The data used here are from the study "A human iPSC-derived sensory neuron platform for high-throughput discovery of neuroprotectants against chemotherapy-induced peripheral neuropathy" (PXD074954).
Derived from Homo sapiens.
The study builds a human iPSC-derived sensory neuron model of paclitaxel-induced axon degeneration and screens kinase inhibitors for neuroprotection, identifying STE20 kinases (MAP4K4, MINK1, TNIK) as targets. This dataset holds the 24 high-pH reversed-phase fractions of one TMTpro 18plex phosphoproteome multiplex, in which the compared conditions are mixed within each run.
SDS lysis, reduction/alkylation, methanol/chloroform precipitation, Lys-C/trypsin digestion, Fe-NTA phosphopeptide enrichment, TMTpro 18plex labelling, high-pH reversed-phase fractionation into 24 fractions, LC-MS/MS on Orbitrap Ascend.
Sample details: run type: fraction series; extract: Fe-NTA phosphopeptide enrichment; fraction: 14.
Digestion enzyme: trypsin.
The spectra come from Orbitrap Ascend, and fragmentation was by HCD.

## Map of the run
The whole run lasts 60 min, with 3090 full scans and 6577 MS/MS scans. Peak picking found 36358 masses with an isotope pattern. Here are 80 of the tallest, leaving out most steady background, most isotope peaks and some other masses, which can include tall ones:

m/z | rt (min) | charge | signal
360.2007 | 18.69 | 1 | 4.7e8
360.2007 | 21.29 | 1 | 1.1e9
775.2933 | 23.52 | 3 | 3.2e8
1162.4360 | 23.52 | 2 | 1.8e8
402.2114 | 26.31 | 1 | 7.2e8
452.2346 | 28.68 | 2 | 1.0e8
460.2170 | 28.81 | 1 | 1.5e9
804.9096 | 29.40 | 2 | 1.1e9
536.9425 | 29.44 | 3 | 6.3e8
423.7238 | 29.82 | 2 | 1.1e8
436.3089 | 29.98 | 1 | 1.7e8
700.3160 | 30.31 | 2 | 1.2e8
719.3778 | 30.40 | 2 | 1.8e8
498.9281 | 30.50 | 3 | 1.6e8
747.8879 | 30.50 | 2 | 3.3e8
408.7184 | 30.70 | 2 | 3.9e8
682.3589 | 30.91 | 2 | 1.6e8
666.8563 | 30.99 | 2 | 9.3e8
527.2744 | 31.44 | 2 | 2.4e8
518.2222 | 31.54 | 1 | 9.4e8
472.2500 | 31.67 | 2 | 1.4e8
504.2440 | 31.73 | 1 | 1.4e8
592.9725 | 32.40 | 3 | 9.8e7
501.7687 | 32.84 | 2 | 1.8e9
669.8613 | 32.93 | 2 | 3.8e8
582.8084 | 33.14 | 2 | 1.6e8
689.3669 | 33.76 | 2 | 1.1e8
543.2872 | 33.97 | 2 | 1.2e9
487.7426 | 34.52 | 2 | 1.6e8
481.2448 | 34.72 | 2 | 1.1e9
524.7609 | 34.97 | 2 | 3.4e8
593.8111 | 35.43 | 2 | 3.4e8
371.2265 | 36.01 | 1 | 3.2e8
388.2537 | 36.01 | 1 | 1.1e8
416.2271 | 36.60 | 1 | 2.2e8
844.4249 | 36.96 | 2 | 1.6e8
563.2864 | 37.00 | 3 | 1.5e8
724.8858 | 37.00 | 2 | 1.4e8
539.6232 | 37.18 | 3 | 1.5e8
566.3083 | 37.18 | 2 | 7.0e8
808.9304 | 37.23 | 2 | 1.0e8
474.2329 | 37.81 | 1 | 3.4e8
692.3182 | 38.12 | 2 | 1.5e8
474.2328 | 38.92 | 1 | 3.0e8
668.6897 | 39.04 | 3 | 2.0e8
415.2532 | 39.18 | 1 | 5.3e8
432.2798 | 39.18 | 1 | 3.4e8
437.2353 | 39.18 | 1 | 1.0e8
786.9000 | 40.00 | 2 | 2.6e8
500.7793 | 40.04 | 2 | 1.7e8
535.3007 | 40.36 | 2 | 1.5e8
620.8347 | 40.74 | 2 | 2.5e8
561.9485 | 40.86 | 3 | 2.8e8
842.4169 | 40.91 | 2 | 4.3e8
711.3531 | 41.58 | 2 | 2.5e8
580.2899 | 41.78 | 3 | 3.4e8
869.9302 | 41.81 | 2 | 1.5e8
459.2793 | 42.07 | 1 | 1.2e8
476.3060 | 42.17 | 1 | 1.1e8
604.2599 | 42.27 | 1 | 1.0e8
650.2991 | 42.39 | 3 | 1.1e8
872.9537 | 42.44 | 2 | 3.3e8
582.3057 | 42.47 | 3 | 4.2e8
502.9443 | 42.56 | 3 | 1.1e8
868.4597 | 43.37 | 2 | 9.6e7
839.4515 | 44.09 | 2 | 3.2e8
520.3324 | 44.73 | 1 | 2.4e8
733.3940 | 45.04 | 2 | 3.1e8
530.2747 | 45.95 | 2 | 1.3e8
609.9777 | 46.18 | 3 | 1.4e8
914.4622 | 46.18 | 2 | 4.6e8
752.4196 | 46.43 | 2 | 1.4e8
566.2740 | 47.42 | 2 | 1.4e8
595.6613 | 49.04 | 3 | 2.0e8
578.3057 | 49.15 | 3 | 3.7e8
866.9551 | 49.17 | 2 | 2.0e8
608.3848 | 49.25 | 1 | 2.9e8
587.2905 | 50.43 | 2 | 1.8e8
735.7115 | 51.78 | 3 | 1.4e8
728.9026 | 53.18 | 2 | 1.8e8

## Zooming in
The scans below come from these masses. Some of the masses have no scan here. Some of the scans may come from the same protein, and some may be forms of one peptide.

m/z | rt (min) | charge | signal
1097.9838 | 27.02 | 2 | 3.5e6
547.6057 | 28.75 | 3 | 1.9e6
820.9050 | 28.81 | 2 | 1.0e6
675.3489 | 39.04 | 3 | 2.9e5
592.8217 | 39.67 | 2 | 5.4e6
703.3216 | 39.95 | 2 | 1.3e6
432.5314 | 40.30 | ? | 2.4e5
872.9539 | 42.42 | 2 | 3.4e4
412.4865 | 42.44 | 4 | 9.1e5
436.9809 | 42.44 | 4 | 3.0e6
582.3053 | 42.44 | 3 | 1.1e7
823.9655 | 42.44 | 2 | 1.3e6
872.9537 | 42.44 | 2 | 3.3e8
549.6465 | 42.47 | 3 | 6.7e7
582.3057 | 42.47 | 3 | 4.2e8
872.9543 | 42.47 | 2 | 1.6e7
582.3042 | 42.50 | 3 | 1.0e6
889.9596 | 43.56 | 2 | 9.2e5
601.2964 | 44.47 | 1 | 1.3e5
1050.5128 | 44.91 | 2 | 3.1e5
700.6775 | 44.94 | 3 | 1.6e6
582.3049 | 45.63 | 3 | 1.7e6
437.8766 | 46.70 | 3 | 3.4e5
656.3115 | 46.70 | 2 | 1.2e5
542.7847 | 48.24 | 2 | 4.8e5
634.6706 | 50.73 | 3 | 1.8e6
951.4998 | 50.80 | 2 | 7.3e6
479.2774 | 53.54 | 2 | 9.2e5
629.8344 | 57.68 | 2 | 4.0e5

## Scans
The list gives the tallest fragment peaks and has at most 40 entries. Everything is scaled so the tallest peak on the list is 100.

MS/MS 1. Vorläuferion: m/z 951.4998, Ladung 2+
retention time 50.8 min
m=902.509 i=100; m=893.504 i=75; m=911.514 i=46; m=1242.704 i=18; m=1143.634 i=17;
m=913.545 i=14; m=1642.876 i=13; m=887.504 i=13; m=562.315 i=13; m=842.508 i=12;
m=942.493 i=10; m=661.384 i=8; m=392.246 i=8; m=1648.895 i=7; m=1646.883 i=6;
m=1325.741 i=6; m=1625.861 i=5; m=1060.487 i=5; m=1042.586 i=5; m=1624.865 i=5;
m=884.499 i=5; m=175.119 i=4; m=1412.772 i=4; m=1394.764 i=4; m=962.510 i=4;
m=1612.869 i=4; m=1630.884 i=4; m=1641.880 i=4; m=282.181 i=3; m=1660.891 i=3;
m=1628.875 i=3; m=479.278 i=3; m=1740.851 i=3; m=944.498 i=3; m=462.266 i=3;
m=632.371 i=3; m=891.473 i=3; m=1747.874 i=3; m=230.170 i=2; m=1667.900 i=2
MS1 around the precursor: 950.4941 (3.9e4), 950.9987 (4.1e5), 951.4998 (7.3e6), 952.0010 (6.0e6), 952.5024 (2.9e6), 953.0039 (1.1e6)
Best hit: (tmtpro)-SST(ph)VTEAPIAVVTSR (confident)
Marked peaks: 175.119 = y1, 462.266 = y4, 632.371 = y6, 842.508 = y8, 913.545 = y9, 1042.586 = y10, 1143.634 = y11, 1242.704 = y12, 392.246 = b1, 479.278 = b2, 1060.487 = b7, 1325.741 = y13-98, 1412.772 = y14-98, 562.315 = b3-98, 661.384 = b4-98, 891.473 = b6-98, 962.510 = b7-98, 902.509 = p-98^2+, 942.493 = p-18^2+, 282.181 = API internal

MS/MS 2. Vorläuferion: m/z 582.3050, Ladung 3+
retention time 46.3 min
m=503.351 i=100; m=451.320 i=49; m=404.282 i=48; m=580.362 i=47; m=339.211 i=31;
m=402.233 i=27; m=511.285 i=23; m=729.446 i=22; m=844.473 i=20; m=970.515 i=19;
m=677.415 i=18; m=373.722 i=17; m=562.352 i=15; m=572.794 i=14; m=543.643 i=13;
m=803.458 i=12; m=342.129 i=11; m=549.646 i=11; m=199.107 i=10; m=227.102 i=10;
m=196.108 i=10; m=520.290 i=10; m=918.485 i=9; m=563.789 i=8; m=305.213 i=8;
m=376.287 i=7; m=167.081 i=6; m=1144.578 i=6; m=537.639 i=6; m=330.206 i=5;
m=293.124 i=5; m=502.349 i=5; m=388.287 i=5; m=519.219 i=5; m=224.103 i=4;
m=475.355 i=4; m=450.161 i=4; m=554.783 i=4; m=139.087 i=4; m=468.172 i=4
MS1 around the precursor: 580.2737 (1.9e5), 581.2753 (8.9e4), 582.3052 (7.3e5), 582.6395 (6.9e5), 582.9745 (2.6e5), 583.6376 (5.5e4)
Best hit: (tmtpro)-VVPEDGS(ph)PEK(tmtpro) (confident)
Marked peaks: 451.320 = y1, 580.362 = y2, 677.415 = y3, 339.211 = y3^2+, 404.282 = b1, 503.351 = b2, 729.446 = b4, 844.473 = b5, 562.352 = y2-18, 330.206 = y3-18^2+, 373.722 = y4-98^2+, 803.458 = y5-98, 402.233 = y5-98^2+, 918.485 = y6-98, 1144.578 = y8-98, 572.794 = y8-98^2+, 970.515 = b7-98, 376.287 = a1, 475.355 = a2, 549.646 = p-98^3+, 199.107 = PE-28 internal, 227.102 = PE internal, 342.129 = PED internal, 305.213 = cleaved tag

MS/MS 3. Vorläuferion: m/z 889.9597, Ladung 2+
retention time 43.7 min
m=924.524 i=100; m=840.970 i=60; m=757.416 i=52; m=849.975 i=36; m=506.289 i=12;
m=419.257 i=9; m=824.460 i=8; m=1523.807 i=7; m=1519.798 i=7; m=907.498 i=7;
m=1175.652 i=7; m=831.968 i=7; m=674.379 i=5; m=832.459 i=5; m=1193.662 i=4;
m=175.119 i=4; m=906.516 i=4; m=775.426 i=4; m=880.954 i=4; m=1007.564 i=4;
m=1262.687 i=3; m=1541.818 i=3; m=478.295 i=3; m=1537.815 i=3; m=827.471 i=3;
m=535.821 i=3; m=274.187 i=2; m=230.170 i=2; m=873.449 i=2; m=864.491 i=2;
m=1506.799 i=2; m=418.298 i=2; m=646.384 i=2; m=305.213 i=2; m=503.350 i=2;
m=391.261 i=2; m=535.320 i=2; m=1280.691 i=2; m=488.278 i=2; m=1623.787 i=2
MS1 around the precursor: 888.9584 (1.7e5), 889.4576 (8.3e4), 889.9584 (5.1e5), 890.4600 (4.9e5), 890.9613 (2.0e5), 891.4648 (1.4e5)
Best hit: (tmtpro)-NSPAT(ph)PPNTLNLR (confident)
Marked peaks: 175.119 = y1, 827.471 = y7, 924.524 = y8, 419.257 = b1, 506.289 = b2, 674.379 = b4, 906.516 = y8-18, 907.498 = y8-17, 1007.564 = y9-98, 1175.652 = y11-98, 1262.687 = y12-98, 488.278 = b2-18, 757.416 = b5-98, 391.261 = a1, 478.295 = a2, 646.384 = a4, 840.970 = p-98^2+, 880.954 = p-18^2+, 305.213 = cleaved tag

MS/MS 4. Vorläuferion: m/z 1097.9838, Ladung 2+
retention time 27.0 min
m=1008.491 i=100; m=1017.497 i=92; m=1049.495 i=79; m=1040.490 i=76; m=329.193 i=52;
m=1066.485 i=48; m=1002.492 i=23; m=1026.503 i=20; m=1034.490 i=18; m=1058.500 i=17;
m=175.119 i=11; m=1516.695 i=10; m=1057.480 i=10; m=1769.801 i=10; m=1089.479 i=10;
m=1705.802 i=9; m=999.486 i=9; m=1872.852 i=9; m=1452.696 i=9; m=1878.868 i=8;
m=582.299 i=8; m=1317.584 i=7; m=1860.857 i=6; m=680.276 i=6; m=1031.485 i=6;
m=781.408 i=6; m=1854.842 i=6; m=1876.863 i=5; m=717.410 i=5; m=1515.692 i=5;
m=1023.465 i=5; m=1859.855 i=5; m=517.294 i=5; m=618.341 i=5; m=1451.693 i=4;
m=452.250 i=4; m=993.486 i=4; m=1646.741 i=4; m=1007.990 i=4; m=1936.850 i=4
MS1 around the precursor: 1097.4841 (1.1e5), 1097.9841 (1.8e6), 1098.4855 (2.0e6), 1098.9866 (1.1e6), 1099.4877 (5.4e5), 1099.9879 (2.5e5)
Best hit: (tmtpro)-M(ox)ETVSNASSSSNPSS(ph)PGR (likely) or (tmtpro)-M(ox)ETVSNASSSSNPS(ph)SPGR (unlikely)
Too few site-determining ions to place the modification firmly.
Marked peaks, assuming the first: 175.119 = y1, 329.193 = y3, 680.276 = y6, 452.250 = b1, 781.408 = b4, 1515.692 = b12, 582.299 = y6-98, 1516.695 = y16-98, 517.294 = b2-64, 618.341 = b3-64, 717.410 = b4-64, 1451.693 = b12-64, 1089.479 = p-17^2+

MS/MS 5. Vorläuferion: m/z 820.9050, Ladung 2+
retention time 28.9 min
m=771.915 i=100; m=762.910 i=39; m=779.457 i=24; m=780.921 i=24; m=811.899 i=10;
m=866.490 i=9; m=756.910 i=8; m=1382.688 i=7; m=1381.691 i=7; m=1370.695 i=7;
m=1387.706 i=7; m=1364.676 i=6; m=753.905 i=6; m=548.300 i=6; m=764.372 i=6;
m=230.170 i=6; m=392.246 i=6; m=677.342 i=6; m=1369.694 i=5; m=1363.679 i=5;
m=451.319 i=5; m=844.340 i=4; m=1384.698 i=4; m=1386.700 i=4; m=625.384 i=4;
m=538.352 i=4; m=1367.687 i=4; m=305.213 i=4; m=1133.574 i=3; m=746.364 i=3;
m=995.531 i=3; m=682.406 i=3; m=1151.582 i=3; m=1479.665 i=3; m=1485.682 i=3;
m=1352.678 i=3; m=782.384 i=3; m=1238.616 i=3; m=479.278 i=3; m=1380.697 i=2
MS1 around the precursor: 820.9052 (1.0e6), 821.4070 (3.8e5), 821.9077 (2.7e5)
Best hit: (tmtpro)-SSS(ph)ESPGSSK(tmtpro) (confident)
Marked peaks: 451.319 = y1, 538.352 = y2, 625.384 = y3, 682.406 = y4, 779.457 = y5, 866.490 = y6, 995.531 = y7, 392.246 = b1, 479.278 = b2, 1151.582 = y9-98, 548.300 = b3-98, 677.342 = b4-98, 764.372 = b5-98, 844.340 = b5-18, 771.915 = p-98^2+, 811.899 = p-18^2+, 305.213 = cleaved tag

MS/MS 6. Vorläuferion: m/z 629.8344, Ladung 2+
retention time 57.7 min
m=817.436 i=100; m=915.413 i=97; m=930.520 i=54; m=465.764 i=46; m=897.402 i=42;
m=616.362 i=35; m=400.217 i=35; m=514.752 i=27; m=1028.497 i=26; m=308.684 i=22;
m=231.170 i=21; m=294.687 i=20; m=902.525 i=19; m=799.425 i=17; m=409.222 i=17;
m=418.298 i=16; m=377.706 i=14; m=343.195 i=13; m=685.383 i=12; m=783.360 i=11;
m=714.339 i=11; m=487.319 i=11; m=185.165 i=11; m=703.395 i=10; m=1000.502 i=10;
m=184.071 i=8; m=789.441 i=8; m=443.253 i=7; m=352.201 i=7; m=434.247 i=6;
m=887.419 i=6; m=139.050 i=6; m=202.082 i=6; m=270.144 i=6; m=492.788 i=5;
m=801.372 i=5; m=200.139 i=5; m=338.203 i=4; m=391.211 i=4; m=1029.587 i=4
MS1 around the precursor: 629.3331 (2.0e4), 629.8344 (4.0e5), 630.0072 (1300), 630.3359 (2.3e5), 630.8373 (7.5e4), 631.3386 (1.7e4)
Best hit: (tmtpro)-LS(ph)ESNLVI (confident)
Marked peaks: 231.170 = y2, 418.298 = b1, 714.339 = b3, 801.372 = b4, 915.413 = b5, 1028.497 = b6, 487.319 = b2-98, 616.362 = b3-98, 703.395 = b4-98, 783.360 = b4-18, 817.436 = b5-98, 897.402 = b5-18, 930.520 = b6-98, 1029.587 = b7-98, 887.419 = a5, 1000.502 = a6, 184.071 = SN-18 internal, 202.082 = SN internal

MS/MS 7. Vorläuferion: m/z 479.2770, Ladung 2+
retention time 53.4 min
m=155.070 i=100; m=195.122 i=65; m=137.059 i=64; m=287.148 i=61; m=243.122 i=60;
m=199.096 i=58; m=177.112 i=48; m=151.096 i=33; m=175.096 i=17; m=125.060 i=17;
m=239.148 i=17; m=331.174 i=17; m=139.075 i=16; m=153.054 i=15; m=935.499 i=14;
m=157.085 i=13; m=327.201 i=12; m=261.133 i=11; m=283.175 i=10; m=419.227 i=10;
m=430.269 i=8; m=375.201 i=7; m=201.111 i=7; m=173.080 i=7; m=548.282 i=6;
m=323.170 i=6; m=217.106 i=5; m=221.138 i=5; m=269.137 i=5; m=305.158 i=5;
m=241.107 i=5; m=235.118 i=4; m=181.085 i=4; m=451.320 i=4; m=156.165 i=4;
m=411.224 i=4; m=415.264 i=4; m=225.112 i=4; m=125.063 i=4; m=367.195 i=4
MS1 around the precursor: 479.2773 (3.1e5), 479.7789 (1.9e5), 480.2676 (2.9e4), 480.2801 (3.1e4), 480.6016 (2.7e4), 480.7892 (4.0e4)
Best hit: not identified

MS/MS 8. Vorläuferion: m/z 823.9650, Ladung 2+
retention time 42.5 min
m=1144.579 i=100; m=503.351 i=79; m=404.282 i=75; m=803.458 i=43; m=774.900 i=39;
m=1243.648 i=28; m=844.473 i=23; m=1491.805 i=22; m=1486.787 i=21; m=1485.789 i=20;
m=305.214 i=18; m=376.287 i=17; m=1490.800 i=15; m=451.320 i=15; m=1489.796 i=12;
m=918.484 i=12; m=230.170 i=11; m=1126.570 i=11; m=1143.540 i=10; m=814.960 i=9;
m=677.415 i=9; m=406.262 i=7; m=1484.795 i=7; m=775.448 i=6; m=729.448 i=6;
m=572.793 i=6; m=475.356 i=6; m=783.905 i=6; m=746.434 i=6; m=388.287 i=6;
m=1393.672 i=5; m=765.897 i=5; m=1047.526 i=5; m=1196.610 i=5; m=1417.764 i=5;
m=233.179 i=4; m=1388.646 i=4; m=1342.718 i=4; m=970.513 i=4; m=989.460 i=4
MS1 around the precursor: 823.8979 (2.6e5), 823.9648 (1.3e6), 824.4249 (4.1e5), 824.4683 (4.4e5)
Against scan 2, the neutral mass is about 97.98 Da lighter. Recurring here: scan 2's b1, b2, b4, b5, y1 and y3.
Best hit: (tmtpro)-VVPEDGS(-h2o)PEK(tmtpro) (probable)
Marked peaks: 451.320 = y1, 677.415 = y3, 746.434 = y4, 803.458 = y5, 918.484 = y6, 1047.526 = y7, 1144.579 = y8, 572.793 = y8^2+, 1243.648 = y9, 404.282 = b1, 503.351 = b2, 729.448 = b4, 844.473 = b5, 970.513 = b7, 1196.610 = b9, 1126.570 = y8-18, 376.287 = a1, 475.356 = a2, 814.960 = p-18^2+, 305.214 = cleaved tag

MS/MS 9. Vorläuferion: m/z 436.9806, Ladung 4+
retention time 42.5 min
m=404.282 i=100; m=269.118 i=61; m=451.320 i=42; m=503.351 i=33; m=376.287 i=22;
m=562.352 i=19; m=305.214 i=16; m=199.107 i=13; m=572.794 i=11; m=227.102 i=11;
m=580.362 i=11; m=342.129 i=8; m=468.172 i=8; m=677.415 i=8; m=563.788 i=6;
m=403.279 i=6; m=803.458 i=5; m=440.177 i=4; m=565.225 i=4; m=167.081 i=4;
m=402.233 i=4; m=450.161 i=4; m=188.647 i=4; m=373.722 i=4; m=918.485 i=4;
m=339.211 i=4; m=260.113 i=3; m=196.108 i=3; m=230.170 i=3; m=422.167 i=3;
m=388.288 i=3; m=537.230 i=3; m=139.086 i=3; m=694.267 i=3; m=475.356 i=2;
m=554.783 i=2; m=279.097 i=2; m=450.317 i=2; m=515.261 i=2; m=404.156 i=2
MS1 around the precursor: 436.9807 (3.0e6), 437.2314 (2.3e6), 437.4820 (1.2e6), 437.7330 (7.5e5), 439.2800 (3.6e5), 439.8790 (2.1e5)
Same neutral mass as scan 2, in a different charge state, but 4 min earlier. The peaks in common include scan 2's b1, b2, y1, y2, y3 and y3^2+.
Best hit: (tmtpro)-VVPEDGS(ph)PEK(tmtpro) (confident)
Marked peaks: 451.320 = y1, 580.362 = y2, 677.415 = y3, 339.211 = y3^2+, 404.282 = b1, 503.351 = b2, 562.352 = y2-18, 373.722 = y4-98^2+, 803.458 = y5-98, 402.233 = y5-98^2+, 918.485 = y6-98, 572.794 = y8-98^2+, 376.287 = a1, 475.356 = a2, 199.107 = PE-28 internal, 227.102 = PE internal, 342.129 = PED internal, 305.214 = cleaved tag

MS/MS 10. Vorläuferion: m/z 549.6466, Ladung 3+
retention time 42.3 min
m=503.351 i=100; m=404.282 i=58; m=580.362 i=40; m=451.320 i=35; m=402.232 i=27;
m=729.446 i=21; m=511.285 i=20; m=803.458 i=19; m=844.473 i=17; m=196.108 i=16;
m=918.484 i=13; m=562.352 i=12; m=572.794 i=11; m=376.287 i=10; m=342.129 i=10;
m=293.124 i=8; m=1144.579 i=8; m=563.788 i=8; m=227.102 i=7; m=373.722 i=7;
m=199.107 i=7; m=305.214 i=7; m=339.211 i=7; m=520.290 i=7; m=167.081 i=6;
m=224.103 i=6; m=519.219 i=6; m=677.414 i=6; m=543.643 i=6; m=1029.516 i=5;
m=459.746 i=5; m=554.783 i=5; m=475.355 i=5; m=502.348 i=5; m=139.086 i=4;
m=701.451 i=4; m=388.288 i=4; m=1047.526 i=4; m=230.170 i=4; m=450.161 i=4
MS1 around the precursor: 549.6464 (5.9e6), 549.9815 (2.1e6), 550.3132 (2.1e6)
The same neutral mass as scan 8, in a different charge state and at about the same time. The peaks in common include scan 8's b5, y1, y3, y5, y6, y7, y8 and y8^2+.
Best hit: (tmtpro)-VVPEDGS(-h2o)PEK(tmtpro) (probable)
Marked peaks: 451.320 = y1, 580.362 = y2, 677.414 = y3, 339.211 = y3^2+, 373.722 = y4^2+, 803.458 = y5, 402.232 = y5^2+, 918.484 = y6, 459.746 = y6^2+, 1047.526 = y7, 1144.579 = y8, 572.794 = y8^2+, 404.282 = b1, 503.351 = b2, 729.446 = b4, 844.473 = b5, 562.352 = y2-18, 1029.516 = y7-18, 563.788 = y8-18^2+, 376.287 = a1, 475.355 = a2, 701.451 = a4, 543.643 = p-18^3+, 139.086 = S(-h2o)P-28 internal, 167.081 = S(-h2o)P internal, 199.107 = PE-28 internal, 224.103 = GS(-h2o)P internal, 227.102 = PE internal, 342.129 = PED internal, 305.214 = cleaved tag

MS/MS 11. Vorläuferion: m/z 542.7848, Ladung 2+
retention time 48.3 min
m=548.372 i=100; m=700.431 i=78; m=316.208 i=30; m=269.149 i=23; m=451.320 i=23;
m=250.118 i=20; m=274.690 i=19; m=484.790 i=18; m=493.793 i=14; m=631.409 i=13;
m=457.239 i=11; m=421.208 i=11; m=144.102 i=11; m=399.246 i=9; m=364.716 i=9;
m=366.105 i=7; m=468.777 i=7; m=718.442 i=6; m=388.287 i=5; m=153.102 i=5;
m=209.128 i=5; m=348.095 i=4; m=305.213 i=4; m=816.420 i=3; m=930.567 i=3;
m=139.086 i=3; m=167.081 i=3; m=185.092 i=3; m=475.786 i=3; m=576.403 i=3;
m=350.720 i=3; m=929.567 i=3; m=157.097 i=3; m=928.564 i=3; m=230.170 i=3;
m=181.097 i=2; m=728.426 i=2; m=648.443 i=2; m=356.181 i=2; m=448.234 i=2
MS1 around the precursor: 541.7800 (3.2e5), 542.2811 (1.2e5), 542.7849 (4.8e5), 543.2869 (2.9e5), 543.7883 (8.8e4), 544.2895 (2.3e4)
Best hit: none found

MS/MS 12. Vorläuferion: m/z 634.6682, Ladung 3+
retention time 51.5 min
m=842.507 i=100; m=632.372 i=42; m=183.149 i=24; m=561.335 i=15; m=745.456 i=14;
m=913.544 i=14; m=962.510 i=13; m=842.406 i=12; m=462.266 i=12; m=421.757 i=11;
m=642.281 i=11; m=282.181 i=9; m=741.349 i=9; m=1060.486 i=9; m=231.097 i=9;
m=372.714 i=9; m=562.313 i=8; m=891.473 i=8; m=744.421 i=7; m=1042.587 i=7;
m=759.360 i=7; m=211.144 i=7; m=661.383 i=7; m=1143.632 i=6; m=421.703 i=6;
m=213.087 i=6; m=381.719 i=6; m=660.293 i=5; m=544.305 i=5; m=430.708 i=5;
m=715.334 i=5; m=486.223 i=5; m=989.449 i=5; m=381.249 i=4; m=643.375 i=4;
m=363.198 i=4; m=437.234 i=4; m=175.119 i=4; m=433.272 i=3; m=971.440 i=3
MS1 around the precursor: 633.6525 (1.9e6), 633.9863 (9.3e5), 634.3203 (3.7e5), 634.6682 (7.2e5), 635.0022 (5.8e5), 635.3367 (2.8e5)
The same neutral mass as scan 1, in a different charge state. A modification may sit on another residue here, which would move the fragments between the two sites. Recurring here: that scan's b7, y1, y4, y6, y8, y9, y10 and y11.
Best hit: (tmtpro)-S(ph)STVTEAPIAVVTSR (possible) or (tmtpro)-SS(ph)TVTEAPIAVVTSR (possible)
Too few site-determining ions to place the modification firmly.
Marked peaks, assuming the first: 175.119 = y1, 363.198 = y3, 462.266 = y4, 561.335 = y5, 632.372 = y6, 745.456 = y7, 842.507 = y8, 421.757 = y8^2+, 913.544 = y9, 1042.587 = y10, 1143.632 = y11, 660.293 = b3, 759.360 = b4, 989.449 = b6, 1060.486 = b7, 544.305 = y5-17, 562.313 = b3-98, 642.281 = b3-18, 661.383 = b4-98, 741.349 = b4-18, 891.473 = b6-98, 971.440 = b6-18, 962.510 = b7-98, 183.149 = PI-28 internal, 211.144 = PI internal, 213.087 = TE-18 internal, 231.097 = TE internal, 282.181 = API internal, 381.249 = PIAV internal

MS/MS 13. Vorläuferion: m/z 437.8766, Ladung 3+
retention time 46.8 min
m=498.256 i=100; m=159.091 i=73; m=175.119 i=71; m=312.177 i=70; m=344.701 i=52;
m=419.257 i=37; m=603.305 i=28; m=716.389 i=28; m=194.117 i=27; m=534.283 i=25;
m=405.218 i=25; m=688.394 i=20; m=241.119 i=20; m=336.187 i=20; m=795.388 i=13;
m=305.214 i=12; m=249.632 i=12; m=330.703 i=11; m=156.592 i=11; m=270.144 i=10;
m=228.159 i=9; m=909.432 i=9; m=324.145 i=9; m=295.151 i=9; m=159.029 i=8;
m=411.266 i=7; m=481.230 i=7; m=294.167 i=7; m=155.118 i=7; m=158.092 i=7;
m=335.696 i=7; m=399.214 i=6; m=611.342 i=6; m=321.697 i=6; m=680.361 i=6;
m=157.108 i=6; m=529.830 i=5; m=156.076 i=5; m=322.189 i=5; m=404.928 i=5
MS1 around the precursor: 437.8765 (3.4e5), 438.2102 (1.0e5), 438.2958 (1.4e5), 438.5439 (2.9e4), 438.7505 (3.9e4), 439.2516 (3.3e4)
Best hit: (tmtpro)-NDS(ph)LWHR (confident)
Marked peaks: 175.119 = y1, 312.177 = y2, 156.592 = y2^2+, 498.256 = y3, 249.632 = y3^2+, 611.342 = y4, 419.257 = b1, 534.283 = b2, 157.108 = y1-18, 158.092 = y1-17, 294.167 = y2-18, 295.151 = y2-17, 481.230 = y3-17, 241.119 = y3-17^2+, 680.361 = y5-98, 795.388 = y6-98, 603.305 = b3-98, 716.389 = b4-98, 405.218 = p-98^3+, 324.145 = WH internal, 159.091 = immonium W, 305.214 = cleaved tag

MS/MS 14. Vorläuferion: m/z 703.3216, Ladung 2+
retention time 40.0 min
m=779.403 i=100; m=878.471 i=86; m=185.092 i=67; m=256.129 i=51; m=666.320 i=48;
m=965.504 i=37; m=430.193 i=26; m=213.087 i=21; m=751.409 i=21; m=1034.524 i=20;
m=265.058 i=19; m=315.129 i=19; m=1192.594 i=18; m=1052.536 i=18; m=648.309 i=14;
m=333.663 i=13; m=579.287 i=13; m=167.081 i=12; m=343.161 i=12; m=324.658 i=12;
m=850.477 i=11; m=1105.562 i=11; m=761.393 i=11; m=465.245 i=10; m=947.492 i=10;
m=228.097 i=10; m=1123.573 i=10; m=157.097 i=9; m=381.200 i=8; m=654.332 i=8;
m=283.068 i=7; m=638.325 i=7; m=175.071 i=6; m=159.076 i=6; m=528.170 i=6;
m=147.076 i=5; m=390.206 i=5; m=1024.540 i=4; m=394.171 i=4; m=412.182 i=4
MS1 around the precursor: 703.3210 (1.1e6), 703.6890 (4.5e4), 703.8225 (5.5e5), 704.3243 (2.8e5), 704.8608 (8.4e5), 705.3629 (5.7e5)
Best hit: (tmtpro)-C(cam)NSLVSSAS(ph)P (confident)
Marked peaks: 283.068 = y2, 528.170 = y5, 465.245 = b1, 579.287 = b2, 666.320 = b3, 779.403 = b4, 878.471 = b5, 965.504 = b6, 1052.536 = b7, 1123.573 = b8, 185.092 = y2-98, 265.058 = y2-18, 256.129 = y3-98, 343.161 = y4-98, 430.193 = y5-98, 648.309 = b3-18, 761.393 = b4-18, 947.492 = b6-18, 1034.524 = b7-18, 1105.562 = b8-18, 1192.594 = b9-98, 638.325 = a3, 751.409 = a4, 850.477 = a5, 1024.540 = a7, 654.332 = p-98^2+, 147.076 = SS-28 internal, 159.076 = SA internal, 175.071 = SS internal

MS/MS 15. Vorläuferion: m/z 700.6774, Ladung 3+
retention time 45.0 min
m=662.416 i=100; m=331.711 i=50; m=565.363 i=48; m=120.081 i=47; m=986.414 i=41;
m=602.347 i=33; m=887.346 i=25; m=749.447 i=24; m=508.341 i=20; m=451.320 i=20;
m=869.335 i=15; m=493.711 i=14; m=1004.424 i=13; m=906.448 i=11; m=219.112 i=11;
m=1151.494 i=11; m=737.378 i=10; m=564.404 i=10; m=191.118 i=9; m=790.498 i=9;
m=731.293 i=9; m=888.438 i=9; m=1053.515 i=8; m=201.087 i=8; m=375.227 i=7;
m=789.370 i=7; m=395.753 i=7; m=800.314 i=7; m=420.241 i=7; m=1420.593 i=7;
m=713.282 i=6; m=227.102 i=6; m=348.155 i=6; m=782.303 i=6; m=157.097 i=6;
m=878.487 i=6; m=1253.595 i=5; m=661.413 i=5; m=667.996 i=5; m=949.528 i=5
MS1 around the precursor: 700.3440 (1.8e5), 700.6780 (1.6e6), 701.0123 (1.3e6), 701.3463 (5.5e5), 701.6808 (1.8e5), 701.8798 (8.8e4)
Best hit: (tmtpro)-DS(ph)GSSSVFAESPGGK(tmtpro) (probable) or (tmtpro)-DSGS(ph)SSVFAESPGGK(tmtpro) (unlikely)
Too few site-determining ions to place the modification firmly.
Marked peaks, assuming the first: 451.320 = y1, 508.341 = y2, 565.363 = y3, 662.416 = y4, 331.711 = y4^2+, 749.447 = y5, 375.227 = y5^2+, 878.487 = y6, 949.528 = y7, 420.241 = b1, 731.293 = b4, 1004.424 = b7, 1151.494 = b8, 713.282 = b4-18, 800.314 = b5-18, 887.346 = b6-18, 906.448 = b7-98, 986.414 = b7-18, 1053.515 = b8-98, 1253.595 = b10-98, 1420.593 = b11-18, 191.118 = FA-28 internal, 201.087 = AE internal, 219.112 = FA internal, 348.155 = FAE internal, 120.081 = immonium F

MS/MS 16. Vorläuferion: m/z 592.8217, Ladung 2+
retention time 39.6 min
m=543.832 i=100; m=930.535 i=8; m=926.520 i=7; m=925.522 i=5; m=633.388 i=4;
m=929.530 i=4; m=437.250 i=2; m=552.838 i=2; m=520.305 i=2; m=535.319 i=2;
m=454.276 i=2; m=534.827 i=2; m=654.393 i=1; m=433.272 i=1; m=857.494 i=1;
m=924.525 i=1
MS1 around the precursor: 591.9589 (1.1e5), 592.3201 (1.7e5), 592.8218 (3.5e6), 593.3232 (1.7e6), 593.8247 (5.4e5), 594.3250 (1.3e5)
Best hit: (tmtpro)-QSLPLS(ph)R (probable)
Marked peaks: 433.272 = b1, 520.305 = b2, 633.388 = b3, 454.276 = y4-98, 654.393 = y6-98, 543.832 = p-98^2+

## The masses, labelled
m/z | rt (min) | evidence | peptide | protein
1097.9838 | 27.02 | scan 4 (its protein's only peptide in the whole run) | (tmtpro)-M(ox)ETVSNASSSSNPSS(ph)PGR (site uncertain) | PDS5B (rests on one peptide)
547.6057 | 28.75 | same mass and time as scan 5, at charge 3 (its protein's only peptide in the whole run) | (tmtpro)-SSS(ph)ESPGSSK(tmtpro) | PNISR (rests on one peptide)
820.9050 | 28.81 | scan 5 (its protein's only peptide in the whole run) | (tmtpro)-SSS(ph)ESPGSSK(tmtpro) | PNISR (rests on one peptide)
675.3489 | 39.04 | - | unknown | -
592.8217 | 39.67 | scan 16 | (tmtpro)-QSLPLS(ph)R | SRCIN1
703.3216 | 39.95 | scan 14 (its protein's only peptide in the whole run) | (tmtpro)-C(cam)NSLVSSAS(ph)P | CCDC138 (rests on one peptide)
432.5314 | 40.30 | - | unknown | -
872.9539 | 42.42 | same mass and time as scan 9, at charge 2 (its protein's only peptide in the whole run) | (tmtpro)-VVPEDGS(ph)PEK(tmtpro) | AKAP17A (rests on one peptide)
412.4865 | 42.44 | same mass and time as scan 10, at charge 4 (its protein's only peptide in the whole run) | (tmtpro)-VVPEDGS(-h2o)PEK(tmtpro) | AKAP17A (rests on one peptide)
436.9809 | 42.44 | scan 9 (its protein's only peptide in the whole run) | (tmtpro)-VVPEDGS(ph)PEK(tmtpro) | AKAP17A (rests on one peptide)
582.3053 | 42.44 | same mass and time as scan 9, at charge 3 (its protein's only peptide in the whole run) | (tmtpro)-VVPEDGS(ph)PEK(tmtpro) | AKAP17A (rests on one peptide)
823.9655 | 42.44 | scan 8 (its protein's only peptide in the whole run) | (tmtpro)-VVPEDGS(-h2o)PEK(tmtpro) | AKAP17A (rests on one peptide)
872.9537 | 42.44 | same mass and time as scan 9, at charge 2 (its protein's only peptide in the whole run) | (tmtpro)-VVPEDGS(ph)PEK(tmtpro) | AKAP17A (rests on one peptide)
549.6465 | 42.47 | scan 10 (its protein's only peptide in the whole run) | (tmtpro)-VVPEDGS(-h2o)PEK(tmtpro) | AKAP17A (rests on one peptide)
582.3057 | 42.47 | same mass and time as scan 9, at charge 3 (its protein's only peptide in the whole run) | (tmtpro)-VVPEDGS(ph)PEK(tmtpro) | AKAP17A (rests on one peptide)
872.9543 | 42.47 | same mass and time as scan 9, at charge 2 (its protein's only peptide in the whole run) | (tmtpro)-VVPEDGS(ph)PEK(tmtpro) | AKAP17A (rests on one peptide)
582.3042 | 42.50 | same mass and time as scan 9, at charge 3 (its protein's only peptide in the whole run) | (tmtpro)-VVPEDGS(ph)PEK(tmtpro) | AKAP17A (rests on one peptide)
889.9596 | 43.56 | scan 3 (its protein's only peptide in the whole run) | (tmtpro)-NSPAT(ph)PPNTLNLR | APBB2 (rests on one peptide)
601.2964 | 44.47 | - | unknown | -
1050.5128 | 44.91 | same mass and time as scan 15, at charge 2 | (tmtpro)-DS(ph)GSSSVFAESPGGK(tmtpro) (site uncertain) | SRCIN1
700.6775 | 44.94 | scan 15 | (tmtpro)-DS(ph)GSSSVFAESPGGK(tmtpro) (site uncertain) | SRCIN1
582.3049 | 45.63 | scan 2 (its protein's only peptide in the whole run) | (tmtpro)-VVPEDGS(ph)PEK(tmtpro) | AKAP17A (rests on one peptide)
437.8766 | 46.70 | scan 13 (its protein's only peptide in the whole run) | (tmtpro)-NDS(ph)LWHR | MFF (rests on one peptide)
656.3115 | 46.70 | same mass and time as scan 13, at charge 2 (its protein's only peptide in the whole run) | (tmtpro)-NDS(ph)LWHR | MFF (rests on one peptide)
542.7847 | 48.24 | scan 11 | unknown | -
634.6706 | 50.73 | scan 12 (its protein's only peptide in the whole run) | (tmtpro)-S(ph)STVTEAPIAVVTSR (site uncertain) | NEK9 (rests on one peptide)
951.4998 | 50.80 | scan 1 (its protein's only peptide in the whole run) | (tmtpro)-SST(ph)VTEAPIAVVTSR | NEK9 (rests on one peptide)
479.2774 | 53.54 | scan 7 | unknown | -
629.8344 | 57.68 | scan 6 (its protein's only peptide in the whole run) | (tmtpro)-LS(ph)ESNLVI | RELT (rests on one peptide)

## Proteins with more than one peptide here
- Scans 15 and 16: 2 peptides of SRC kinase signaling inhibitor 1 (SRCIN1, Q9C0H9). These scans cover residues 164-170 and 512-526 of its 1183 residues.